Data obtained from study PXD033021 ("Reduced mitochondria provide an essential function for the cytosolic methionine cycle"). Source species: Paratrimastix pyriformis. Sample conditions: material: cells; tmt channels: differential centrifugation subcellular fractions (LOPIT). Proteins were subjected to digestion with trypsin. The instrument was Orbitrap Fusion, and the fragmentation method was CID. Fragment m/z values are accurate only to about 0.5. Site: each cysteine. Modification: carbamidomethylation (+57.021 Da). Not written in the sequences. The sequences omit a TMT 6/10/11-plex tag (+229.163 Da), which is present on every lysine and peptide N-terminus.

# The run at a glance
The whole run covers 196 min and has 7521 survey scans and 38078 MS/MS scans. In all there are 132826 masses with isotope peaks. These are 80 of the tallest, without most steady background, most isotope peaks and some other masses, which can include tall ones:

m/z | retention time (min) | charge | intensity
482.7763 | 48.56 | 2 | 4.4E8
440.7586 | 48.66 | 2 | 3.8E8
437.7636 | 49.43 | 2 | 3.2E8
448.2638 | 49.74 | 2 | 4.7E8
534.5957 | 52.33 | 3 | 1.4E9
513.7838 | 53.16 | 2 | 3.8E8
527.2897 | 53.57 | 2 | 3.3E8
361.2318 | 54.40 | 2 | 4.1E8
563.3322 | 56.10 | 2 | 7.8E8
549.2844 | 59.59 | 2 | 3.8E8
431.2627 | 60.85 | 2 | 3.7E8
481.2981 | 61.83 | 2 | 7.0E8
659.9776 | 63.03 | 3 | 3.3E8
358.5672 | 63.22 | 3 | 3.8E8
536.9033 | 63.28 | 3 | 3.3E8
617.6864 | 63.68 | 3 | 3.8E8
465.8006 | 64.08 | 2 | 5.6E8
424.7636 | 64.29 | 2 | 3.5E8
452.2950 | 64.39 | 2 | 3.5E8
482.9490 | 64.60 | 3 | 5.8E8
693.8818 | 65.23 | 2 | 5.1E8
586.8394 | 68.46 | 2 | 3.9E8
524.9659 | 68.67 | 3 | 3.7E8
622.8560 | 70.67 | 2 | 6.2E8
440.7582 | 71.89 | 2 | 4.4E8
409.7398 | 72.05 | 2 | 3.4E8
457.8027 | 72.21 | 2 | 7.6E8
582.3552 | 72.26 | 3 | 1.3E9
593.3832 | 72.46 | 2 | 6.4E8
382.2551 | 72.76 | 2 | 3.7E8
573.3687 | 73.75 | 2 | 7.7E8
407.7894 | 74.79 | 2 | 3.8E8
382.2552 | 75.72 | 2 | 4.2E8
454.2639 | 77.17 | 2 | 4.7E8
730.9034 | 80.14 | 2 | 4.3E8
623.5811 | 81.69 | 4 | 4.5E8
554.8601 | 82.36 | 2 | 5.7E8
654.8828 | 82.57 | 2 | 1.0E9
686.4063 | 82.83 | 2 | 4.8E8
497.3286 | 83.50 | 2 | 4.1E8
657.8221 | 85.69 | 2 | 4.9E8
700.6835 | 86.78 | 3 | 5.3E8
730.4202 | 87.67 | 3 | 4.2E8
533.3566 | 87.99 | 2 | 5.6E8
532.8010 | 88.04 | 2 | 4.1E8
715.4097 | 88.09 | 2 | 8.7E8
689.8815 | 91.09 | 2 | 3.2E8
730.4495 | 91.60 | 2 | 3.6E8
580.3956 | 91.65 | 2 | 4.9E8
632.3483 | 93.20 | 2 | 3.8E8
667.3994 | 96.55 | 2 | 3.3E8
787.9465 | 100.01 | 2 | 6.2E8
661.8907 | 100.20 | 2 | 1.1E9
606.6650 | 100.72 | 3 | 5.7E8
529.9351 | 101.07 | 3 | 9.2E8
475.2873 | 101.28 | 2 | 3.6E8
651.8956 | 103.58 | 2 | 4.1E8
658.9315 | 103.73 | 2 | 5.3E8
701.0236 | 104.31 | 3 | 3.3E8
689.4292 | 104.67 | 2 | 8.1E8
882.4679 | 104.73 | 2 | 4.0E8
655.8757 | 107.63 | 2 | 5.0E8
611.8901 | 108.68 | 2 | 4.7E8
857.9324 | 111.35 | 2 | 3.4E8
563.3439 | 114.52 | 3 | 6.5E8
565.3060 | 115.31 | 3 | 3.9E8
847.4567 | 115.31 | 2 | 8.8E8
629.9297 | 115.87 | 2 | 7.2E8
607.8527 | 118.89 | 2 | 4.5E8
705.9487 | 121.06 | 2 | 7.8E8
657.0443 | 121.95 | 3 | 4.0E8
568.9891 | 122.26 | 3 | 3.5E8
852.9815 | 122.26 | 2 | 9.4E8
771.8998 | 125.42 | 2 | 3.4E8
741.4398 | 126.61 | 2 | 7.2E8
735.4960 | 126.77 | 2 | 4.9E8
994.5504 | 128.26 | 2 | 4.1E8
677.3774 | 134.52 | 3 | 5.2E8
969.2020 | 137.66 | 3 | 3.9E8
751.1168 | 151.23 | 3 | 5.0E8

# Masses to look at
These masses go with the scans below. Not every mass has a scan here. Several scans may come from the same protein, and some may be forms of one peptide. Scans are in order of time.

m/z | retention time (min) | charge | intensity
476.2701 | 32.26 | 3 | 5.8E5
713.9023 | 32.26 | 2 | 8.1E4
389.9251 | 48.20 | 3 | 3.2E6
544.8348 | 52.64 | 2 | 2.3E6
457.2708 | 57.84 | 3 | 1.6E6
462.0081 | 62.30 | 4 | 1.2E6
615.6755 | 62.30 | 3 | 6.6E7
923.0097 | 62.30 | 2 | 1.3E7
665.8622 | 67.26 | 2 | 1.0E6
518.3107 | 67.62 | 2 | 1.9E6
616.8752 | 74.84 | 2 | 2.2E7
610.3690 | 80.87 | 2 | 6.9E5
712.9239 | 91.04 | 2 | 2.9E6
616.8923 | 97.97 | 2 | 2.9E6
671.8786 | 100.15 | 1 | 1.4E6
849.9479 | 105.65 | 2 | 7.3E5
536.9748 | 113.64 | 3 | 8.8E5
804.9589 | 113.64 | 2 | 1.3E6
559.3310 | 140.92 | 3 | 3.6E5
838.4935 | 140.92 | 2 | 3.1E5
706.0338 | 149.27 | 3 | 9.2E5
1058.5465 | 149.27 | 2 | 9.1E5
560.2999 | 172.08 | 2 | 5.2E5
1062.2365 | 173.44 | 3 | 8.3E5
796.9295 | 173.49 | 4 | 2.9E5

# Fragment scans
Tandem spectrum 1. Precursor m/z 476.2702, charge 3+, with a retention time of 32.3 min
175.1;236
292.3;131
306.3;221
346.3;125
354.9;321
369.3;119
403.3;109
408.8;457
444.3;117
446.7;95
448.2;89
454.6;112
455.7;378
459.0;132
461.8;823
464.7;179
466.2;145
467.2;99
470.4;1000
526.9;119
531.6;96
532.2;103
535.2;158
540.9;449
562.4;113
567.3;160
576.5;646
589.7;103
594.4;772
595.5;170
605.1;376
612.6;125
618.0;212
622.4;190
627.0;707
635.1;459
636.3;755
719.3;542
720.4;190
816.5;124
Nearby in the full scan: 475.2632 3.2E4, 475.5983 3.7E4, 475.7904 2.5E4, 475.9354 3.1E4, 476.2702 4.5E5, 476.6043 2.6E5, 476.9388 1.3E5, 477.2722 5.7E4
Ion assignments:
175.1	y1
448.2	y4
535.2	y5
622.4	y6
719.3	y7
816.5	y8
408.8	y8 2+
306.3	b4 2+
354.9	b5 2+
403.3	b6 2+
446.7	b7 2+
540.9	b9 2+
576.5	b10 2+
627.0	b11 2+
466.2	b2-NH3
594.4	b4-NH3
567.3	b10-H2O 2+
618.0	b11-H2O 2+
470.4	precursor-H2O 3+
595.5	b4-NH3 isotope
720.4	y7 isotope
ID: RPAGPPSSTATR - secure, 99%
From: Uncharacterized protein (PAPYR_695, A0ABQ8UU77)

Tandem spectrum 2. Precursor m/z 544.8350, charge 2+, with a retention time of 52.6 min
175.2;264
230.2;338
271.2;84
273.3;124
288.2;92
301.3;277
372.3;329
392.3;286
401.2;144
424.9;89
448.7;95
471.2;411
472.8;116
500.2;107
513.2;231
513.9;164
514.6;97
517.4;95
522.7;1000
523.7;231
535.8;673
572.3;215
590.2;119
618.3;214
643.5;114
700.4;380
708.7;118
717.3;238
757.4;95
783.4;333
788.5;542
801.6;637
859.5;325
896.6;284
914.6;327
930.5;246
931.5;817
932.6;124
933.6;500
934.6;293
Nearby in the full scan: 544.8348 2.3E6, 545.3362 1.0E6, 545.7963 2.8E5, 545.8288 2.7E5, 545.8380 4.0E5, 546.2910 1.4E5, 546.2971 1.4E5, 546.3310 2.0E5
Ion assignments:
175.2	y1
288.2	y2
517.4	y4
618.3	y5
717.3	y6
788.5	y7
301.3	b1
372.3	b2
471.2	b3
572.3	b4
700.4	b5
801.6	b6
914.6	b7
271.2	y2-NH3
500.2	y4-NH3
783.4	b6-H2O
896.6	b7-H2O
273.3	a1
535.8	precursor-H2O 2+
ID: AAVTQTIR - probable, 90%; AAVTQTLR - outside chance, 10%
From: Uncharacterized protein (PAPYR_2432, A0ABQ8UUF1)

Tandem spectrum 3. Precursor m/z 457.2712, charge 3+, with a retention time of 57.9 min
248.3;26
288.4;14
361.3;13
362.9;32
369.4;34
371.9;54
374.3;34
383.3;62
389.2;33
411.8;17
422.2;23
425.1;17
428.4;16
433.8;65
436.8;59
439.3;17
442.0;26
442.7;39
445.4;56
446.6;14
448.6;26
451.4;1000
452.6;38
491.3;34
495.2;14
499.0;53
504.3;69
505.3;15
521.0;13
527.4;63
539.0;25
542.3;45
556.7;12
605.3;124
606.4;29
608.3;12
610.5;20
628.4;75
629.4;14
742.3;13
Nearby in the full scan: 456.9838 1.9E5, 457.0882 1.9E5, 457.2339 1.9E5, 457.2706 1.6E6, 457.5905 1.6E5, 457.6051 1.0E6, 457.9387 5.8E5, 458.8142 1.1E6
Ion assignments:
389.2	y3
504.3	y4
605.3	y5
371.9	y6 2+
422.2	y7 2+
527.4	b3
628.4	b4
383.3	b5 2+
433.8	b6 2+
491.3	b7 2+
610.5	b4-H2O
451.4	precursor-H2O 3+
505.3	y4 isotope
606.4	y5 isotope
629.4	b4 isotope
ID: VVVTHTDITR - secure, 99%
From: Nickel-dependent lactate racemase (PAPYR_8454, A0ABQ8UAL0)

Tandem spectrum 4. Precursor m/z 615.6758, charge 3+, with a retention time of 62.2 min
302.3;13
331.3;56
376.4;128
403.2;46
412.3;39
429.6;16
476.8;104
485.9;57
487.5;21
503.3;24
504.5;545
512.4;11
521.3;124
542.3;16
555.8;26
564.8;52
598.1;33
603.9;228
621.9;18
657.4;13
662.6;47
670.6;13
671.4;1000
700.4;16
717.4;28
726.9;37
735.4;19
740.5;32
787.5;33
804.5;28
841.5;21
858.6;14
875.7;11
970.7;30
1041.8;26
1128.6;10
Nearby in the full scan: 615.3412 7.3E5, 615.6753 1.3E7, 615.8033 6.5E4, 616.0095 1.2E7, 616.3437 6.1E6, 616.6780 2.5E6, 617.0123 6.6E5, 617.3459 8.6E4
Ion assignments:
376.4	y1
504.5	y2
717.4	y4
804.5	y5
603.9	y9 2+
331.3	b1
740.5	b6
841.5	b7
970.7	b8
485.9	b8 2+
1041.8	b9
521.3	b9 2+
1128.6	b10
564.8	b10 2+
671.4	b12 2+
487.5	y2-NH3
787.5	y5-NH3
412.3	b7-H2O 2+
476.8	b8-H2O 2+
555.8	b10-H2O 2+
662.6	b12-H2O 2+
ID: TPGGPTTEASNVQK - secure, 99%
From: Phosphate transport (Pho88) (PAPYR_6859, A0ABQ8UEA4)

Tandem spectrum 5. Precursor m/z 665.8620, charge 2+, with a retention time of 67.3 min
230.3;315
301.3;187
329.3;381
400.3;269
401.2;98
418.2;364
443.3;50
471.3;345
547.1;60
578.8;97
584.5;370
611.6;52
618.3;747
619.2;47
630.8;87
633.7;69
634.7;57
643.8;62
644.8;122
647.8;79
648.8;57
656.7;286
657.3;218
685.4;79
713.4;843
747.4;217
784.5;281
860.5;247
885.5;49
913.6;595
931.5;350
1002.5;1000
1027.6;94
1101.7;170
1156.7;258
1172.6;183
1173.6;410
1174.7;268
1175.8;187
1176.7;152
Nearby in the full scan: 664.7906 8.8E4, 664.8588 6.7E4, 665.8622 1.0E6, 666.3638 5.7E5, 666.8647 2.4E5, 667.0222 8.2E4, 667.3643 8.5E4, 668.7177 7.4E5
Ion assignments:
418.2	y3
547.1	y4
618.3	y5
747.4	y6
860.5	y7
931.5	y8
1002.5	y9
329.3	b1
400.3	b2
471.3	b3
584.5	b4
713.4	b5
784.5	b6
913.6	b7
1027.6	b8
1156.7	b9
301.3	a1
443.3	a3
685.4	a5
885.5	a7
656.7	precursor-H2O 2+
619.2	y5 isotope
ID: VAALEAENER - secure, 99%
From: Uncharacterized protein (PAPYR_1854, A0ABQ8UT70)

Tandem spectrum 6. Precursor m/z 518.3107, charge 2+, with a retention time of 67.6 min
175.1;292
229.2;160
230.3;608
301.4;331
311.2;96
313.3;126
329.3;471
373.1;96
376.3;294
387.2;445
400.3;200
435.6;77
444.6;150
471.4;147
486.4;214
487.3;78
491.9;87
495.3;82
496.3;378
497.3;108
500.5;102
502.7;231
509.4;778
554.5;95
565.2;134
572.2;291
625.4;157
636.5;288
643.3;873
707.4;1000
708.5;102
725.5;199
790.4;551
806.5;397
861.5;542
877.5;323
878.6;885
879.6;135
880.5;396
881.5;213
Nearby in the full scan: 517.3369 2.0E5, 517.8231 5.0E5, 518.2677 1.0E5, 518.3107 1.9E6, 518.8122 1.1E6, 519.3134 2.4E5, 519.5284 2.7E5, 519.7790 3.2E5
Ion assignments:
175.1	y1
565.2	y5
636.5	y6
707.4	y7
329.3	b1
400.3	b2
471.4	b3
572.2	b4
643.3	b5
790.4	b6
861.5	b7
376.3	y3-NH3
554.5	b4-H2O
625.4	b5-H2O
301.4	a1
509.4	precursor-H2O 2+
708.5	y7 isotope
ID: VAATAFAR - secure, 99%
From: Radial spoke protein 3 (PAPYR_2866, A0ABQ8UPA8)

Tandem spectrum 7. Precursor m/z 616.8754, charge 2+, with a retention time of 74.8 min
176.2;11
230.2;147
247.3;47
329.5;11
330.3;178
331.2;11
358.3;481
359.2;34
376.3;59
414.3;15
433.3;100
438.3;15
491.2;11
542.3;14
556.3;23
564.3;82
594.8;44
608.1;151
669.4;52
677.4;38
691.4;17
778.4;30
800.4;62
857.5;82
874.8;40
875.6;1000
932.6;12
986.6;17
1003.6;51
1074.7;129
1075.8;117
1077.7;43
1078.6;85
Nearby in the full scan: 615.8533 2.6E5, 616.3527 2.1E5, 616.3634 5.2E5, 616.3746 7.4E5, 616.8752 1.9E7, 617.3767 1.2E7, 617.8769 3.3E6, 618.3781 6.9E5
Ion assignments:
376.3	y1
433.3	y2
564.3	y3
677.4	y4
778.4	y5
875.6	y6
358.3	b1
556.3	b3
669.4	b4
800.4	b5
857.5	b6
438.3	b2-NH3
330.3	a1
608.1	precursor-H2O 2+
ID: QPTLMGK - secure, 99%
From: NAD P-binding protein (PAPYR_527, A0ABQ8UTU0)

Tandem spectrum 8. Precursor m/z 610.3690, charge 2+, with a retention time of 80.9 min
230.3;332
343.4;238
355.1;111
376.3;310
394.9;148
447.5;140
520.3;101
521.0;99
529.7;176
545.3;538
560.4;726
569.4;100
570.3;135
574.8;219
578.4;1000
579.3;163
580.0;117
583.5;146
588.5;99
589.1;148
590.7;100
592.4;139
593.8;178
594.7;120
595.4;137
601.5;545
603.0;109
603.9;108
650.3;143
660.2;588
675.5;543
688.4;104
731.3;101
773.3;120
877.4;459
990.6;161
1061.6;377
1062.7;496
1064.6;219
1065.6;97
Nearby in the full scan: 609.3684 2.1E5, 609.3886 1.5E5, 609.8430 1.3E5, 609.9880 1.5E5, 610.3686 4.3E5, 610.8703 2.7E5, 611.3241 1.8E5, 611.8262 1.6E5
Ion assignments:
376.3	y1
447.5	y2
560.4	y3
675.5	y4
877.4	y6
343.4	b1
545.3	b3
660.2	b4
773.3	b5
601.5	precursor-H2O 2+
ID: ISDDLAK - secure, 98%
From: Uncharacterized protein (PAPYR_695, A0ABQ8UU77)

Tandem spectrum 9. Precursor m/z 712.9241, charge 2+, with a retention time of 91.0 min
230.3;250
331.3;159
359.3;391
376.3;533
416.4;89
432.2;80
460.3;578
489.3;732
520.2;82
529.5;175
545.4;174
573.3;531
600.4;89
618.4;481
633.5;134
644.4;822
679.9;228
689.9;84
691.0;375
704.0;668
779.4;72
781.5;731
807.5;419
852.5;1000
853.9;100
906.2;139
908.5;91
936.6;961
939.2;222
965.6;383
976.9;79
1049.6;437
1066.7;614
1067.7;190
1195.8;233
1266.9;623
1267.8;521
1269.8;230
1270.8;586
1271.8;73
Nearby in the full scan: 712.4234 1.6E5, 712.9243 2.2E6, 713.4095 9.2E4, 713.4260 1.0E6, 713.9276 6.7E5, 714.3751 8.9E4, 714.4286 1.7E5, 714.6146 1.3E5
Ion assignments:
376.3	y1
489.3	y2
618.4	y3
781.5	y4
852.5	y5
965.6	y6
1066.7	y7
359.3	b1
460.3	b2
573.3	b3
644.4	b4
807.5	b5
936.6	b6
1049.6	b7
600.4	y3-H2O
331.3	a1
432.2	a2
545.4	a3
779.4	a5
908.5	a6
704.0	precursor-H2O 2+
1067.7	y7 isotope
ID: ETIAYEIK - secure, 99%
From: Sodium:proton antiporter (PAPYR_11688, A0ABQ8U5Q8)

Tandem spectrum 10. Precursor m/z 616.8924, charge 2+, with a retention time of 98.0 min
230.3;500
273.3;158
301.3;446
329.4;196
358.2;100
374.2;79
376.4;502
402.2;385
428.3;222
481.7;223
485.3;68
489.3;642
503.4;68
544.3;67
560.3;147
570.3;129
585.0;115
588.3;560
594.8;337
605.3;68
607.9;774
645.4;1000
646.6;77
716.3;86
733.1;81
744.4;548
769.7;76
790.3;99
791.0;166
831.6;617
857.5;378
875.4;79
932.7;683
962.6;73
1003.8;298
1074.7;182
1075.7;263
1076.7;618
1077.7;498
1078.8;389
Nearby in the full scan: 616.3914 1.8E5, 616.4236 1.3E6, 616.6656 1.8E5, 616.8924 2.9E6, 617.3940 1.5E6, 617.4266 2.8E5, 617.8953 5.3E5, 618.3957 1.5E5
Ion assignments:
376.4	y1
489.3	y2
831.6	y5
932.7	y6
301.3	b1
402.2	b2
588.3	b3
744.4	b5
857.5	b6
358.2	y1-H2O
570.3	b3-H2O
273.3	a1
374.2	a2
560.3	a3
645.4	y4 or b4
607.9	precursor-H2O 2+
ID: ATWGVLK - secure, 99%
From: Nickel-dependent lactate racemase (PAPYR_8454, A0ABQ8UAL0)

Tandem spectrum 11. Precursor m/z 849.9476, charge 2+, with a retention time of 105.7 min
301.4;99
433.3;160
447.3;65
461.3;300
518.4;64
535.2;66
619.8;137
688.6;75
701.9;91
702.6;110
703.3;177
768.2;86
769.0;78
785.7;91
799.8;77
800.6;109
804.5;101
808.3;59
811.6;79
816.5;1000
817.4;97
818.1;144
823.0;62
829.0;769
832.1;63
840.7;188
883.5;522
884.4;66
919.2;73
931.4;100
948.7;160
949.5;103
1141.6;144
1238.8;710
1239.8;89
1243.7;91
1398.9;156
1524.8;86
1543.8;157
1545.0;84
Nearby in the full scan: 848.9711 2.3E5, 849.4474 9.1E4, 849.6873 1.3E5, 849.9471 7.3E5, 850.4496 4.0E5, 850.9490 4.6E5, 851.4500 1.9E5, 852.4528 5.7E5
Ion assignments:
703.3	y6
816.5	y7
931.4	y8
1141.6	y10
1238.8	y11
619.8	y11 2+
1398.9	y12
301.4	b1
461.3	b2
768.2	b5
883.5	b6
1243.7	b9
1524.8	b12
433.3	a2
840.7	precursor-H2O 2+
817.4	y7 isotope
884.4	b6 isotope
1239.8	y11 isotope
ID: ACPPLDLSCPALR - secure, 99%
From: Phosphate transport (Pho88) (PAPYR_6859, A0ABQ8UEA4)

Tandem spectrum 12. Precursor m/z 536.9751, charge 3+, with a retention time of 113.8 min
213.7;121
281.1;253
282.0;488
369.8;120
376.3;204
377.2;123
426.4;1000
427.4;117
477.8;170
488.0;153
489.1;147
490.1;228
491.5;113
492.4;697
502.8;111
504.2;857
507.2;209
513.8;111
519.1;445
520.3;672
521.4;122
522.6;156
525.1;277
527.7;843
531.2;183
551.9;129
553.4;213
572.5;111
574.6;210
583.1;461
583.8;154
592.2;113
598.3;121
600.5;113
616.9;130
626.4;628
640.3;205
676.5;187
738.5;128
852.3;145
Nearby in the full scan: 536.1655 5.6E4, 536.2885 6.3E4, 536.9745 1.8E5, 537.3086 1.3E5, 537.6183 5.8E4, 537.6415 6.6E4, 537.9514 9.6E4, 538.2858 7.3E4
Ion assignments:
426.4	y4
213.7	y4 2+
626.4	y6
553.4	b3
738.5	b5
852.3	b6
492.4	b7 2+
531.2	precursor-H2O 3+
427.4	y4 isotope
ID: LPIGQNMSLPGPR - probable, 90%
From: Uncharacterized protein (PAPYR_4920, A0ABQ8UN39)

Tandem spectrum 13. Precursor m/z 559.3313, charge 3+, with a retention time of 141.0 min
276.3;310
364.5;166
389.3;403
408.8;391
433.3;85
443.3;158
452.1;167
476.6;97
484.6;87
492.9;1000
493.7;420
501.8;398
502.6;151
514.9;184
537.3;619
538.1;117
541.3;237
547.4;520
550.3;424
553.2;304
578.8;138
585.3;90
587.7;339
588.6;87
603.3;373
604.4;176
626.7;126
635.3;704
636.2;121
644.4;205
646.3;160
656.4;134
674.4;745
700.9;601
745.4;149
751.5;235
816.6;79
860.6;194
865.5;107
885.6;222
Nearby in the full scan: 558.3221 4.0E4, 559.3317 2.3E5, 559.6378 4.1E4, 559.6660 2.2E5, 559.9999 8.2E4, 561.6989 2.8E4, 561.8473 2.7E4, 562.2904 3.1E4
Ion assignments:
276.3	y2
389.3	y3
603.3	y5
674.4	y6
860.6	y8
646.3	b4
745.4	b5
816.6	b6
501.8	b8 2+
537.3	b9 2+
587.7	b10 2+
644.4	b11 2+
700.9	b12 2+
751.5	b13 2+
585.3	y5-H2O
656.4	y6-H2O
541.3	b3-H2O
885.6	b7-H2O
443.3	b7-H2O 2+
492.9	b8-H2O 2+
635.3	b11-H2O 2+
604.4	y5 isotope
ID: LSESVASVATLLTR - secure, 99%
From: Rab family GTPase (PAPYR_277, A0ABQ8UVA4)

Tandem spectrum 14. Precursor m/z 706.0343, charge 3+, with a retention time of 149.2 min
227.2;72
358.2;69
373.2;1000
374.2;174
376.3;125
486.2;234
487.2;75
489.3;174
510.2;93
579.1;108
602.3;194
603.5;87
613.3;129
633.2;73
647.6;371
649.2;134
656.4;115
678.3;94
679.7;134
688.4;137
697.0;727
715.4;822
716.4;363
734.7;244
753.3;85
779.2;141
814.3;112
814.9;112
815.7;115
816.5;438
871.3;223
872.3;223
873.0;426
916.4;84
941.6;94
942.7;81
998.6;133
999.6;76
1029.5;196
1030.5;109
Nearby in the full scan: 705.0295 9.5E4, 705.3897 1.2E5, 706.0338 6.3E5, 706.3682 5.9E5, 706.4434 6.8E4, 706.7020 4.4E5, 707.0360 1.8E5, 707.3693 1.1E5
Ion assignments:
373.2	y3
486.2	y4
649.2	y5
489.3	b2
602.3	b3
715.4	b4
358.2	b4 2+
941.6	b6
998.6	b7
613.3	b9 2+
656.4	b10 2+
734.7	b12 2+
647.6	b10-H2O 2+
697.0	b11-H2O 2+
374.2	y3 isotope
487.2	y4 isotope
603.5	b3 isotope
716.4	b4 isotope
999.6	b7 isotope
ID: VCIIPEGPESVGYLPEQ - secure, 99%
From: Nickel-dependent lactate racemase (PAPYR_8454, A0ABQ8UAL0)

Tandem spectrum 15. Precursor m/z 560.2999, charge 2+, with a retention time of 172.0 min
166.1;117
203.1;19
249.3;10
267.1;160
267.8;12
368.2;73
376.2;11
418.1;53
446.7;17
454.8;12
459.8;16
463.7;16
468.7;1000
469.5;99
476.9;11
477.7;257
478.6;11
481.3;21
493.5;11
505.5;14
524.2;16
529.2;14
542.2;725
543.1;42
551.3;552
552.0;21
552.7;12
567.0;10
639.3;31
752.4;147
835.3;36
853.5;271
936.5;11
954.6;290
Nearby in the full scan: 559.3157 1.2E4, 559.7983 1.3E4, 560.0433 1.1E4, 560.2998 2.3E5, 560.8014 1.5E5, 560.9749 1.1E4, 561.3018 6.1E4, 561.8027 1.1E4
Ion assignments:
166.1	y1
267.1	y2
368.2	y3
481.3	y4
639.3	b3
752.4	b4
853.5	b5
954.6	b6
835.3	b5-H2O
936.5	b6-H2O
551.3	precursor-H2O 2+
552.0	precursor-NH3 2+
ID: FFDITTF - secure, 99%
From: NAD P-binding protein (PAPYR_527, A0ABQ8UTU0)

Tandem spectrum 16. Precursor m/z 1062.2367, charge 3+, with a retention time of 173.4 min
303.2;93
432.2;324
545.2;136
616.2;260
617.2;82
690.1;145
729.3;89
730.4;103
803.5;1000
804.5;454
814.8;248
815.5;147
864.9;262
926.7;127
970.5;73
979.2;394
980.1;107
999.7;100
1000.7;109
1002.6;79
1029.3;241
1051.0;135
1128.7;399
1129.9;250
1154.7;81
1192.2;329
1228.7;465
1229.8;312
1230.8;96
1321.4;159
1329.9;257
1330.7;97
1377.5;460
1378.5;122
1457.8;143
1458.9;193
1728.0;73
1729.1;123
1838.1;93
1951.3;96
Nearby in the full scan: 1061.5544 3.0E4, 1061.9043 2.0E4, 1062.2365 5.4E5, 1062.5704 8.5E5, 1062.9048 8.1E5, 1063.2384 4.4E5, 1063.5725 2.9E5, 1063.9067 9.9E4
Ion assignments:
303.2	y2
432.2	y3
545.2	y4
616.2	y5
729.3	y6
1002.6	y8
1329.9	y11
1457.8	y12
1029.3	y18 2+
803.5	b5
999.7	b7
1128.7	b8
814.8	b13 2+
1728.0	b14
864.9	b14 2+
979.2	b16 2+
1377.5	b23 2+
1838.1	b15-H2O
1228.7	y10 or b20 2+
617.2	y5 isotope
804.5	b5 isotope
1129.9	b8 isotope
1330.7	y11 isotope
ID: EALFIPVEPFAQGVQTPECLLALEQR - secure, 99%
From: Nickel-dependent lactate racemase (PAPYR_8454, A0ABQ8UAL0)

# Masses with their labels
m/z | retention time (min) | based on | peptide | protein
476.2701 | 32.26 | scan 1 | RPAGPPSSTATR | Uncharacterized protein (A0ABQ8UU77)
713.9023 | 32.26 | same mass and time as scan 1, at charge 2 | RPAGPPSSTATR | Uncharacterized protein (A0ABQ8UU77)
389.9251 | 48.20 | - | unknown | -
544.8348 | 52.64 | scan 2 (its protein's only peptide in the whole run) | AAVTQTIR | Uncharacterized protein (A0ABQ8UUF1) (rests on one peptide)
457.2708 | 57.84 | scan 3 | VVVTHTDITR | Nickel-dependent lactate racemase (A0ABQ8UAL0)
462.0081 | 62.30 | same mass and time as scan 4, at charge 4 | TPGGPTTEASNVQK | Phosphate transport (Pho88) (A0ABQ8UEA4)
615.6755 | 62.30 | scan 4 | TPGGPTTEASNVQK | Phosphate transport (Pho88) (A0ABQ8UEA4)
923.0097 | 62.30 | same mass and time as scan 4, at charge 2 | TPGGPTTEASNVQK | Phosphate transport (Pho88) (A0ABQ8UEA4)
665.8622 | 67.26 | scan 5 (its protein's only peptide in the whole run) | VAALEAENER | Uncharacterized protein (A0ABQ8UT70) (rests on one peptide)
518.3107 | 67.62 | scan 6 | VAATAFAR | Radial spoke protein 3 (A0ABQ8UPA8)
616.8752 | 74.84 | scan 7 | QPTLMGK | NAD P-binding protein (A0ABQ8UTU0)
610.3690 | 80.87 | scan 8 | ISDDLAK | Uncharacterized protein (A0ABQ8UU77)
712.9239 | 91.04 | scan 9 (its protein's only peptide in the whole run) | ETIAYEIK | Sodium:proton antiporter (A0ABQ8U5Q8) (rests on one peptide)
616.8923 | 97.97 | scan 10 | ATWGVLK | Nickel-dependent lactate racemase (A0ABQ8UAL0)
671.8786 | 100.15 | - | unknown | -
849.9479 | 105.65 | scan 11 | ACPPLDLSCPALR | Phosphate transport (Pho88) (A0ABQ8UEA4)
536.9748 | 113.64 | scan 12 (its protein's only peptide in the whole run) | LPIGQNMSLPGPR | Uncharacterized protein (A0ABQ8UN39) (rests on one peptide)
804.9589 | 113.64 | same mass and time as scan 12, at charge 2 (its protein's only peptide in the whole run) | LPIGQNMSLPGPR | Uncharacterized protein (A0ABQ8UN39) (rests on one peptide)
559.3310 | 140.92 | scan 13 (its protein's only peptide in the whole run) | LSESVASVATLLTR | Rab family GTPase (A0ABQ8UVA4) (rests on one peptide)
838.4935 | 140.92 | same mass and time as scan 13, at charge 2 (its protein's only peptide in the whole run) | LSESVASVATLLTR | Rab family GTPase (A0ABQ8UVA4) (rests on one peptide)
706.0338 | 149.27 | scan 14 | VCIIPEGPESVGYLPEQ | Nickel-dependent lactate racemase (A0ABQ8UAL0)
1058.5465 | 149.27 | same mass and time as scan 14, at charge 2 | VCIIPEGPESVGYLPEQ | Nickel-dependent lactate racemase (A0ABQ8UAL0)
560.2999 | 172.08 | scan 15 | FFDITTF | NAD P-binding protein (A0ABQ8UTU0)
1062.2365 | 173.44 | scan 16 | EALFIPVEPFAQGVQTPECLLALEQR | Nickel-dependent lactate racemase (A0ABQ8UAL0)
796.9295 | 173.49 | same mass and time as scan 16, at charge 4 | EALFIPVEPFAQGVQTPECLLALEQR | Nickel-dependent lactate racemase (A0ABQ8UAL0)

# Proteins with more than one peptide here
- Scans 1 and 8: 2 peptides of Uncharacterized protein (PAPYR_695, A0ABQ8UU77). These scans cover residues 111-129 of its 286 residues.
- Scans 3, 10, 14 and 16: 4 peptides of Nickel-dependent lactate racemase (PAPYR_8454, A0ABQ8UAL0). These scans cover residues 65-74, 204-210, 406-431 and 436-452 of its 452 residues.
- Scans 4 and 11: 2 peptides of Phosphate transport (Pho88) (PAPYR_6859, A0ABQ8UEA4). These scans cover residues 568-580 and 899-912 of its 1016 residues.
- Scans 7 and 15: 2 peptides of NAD P-binding protein (PAPYR_527, A0ABQ8UTU0). These scans cover residues 269-275 and 383-389 of its 395 residues.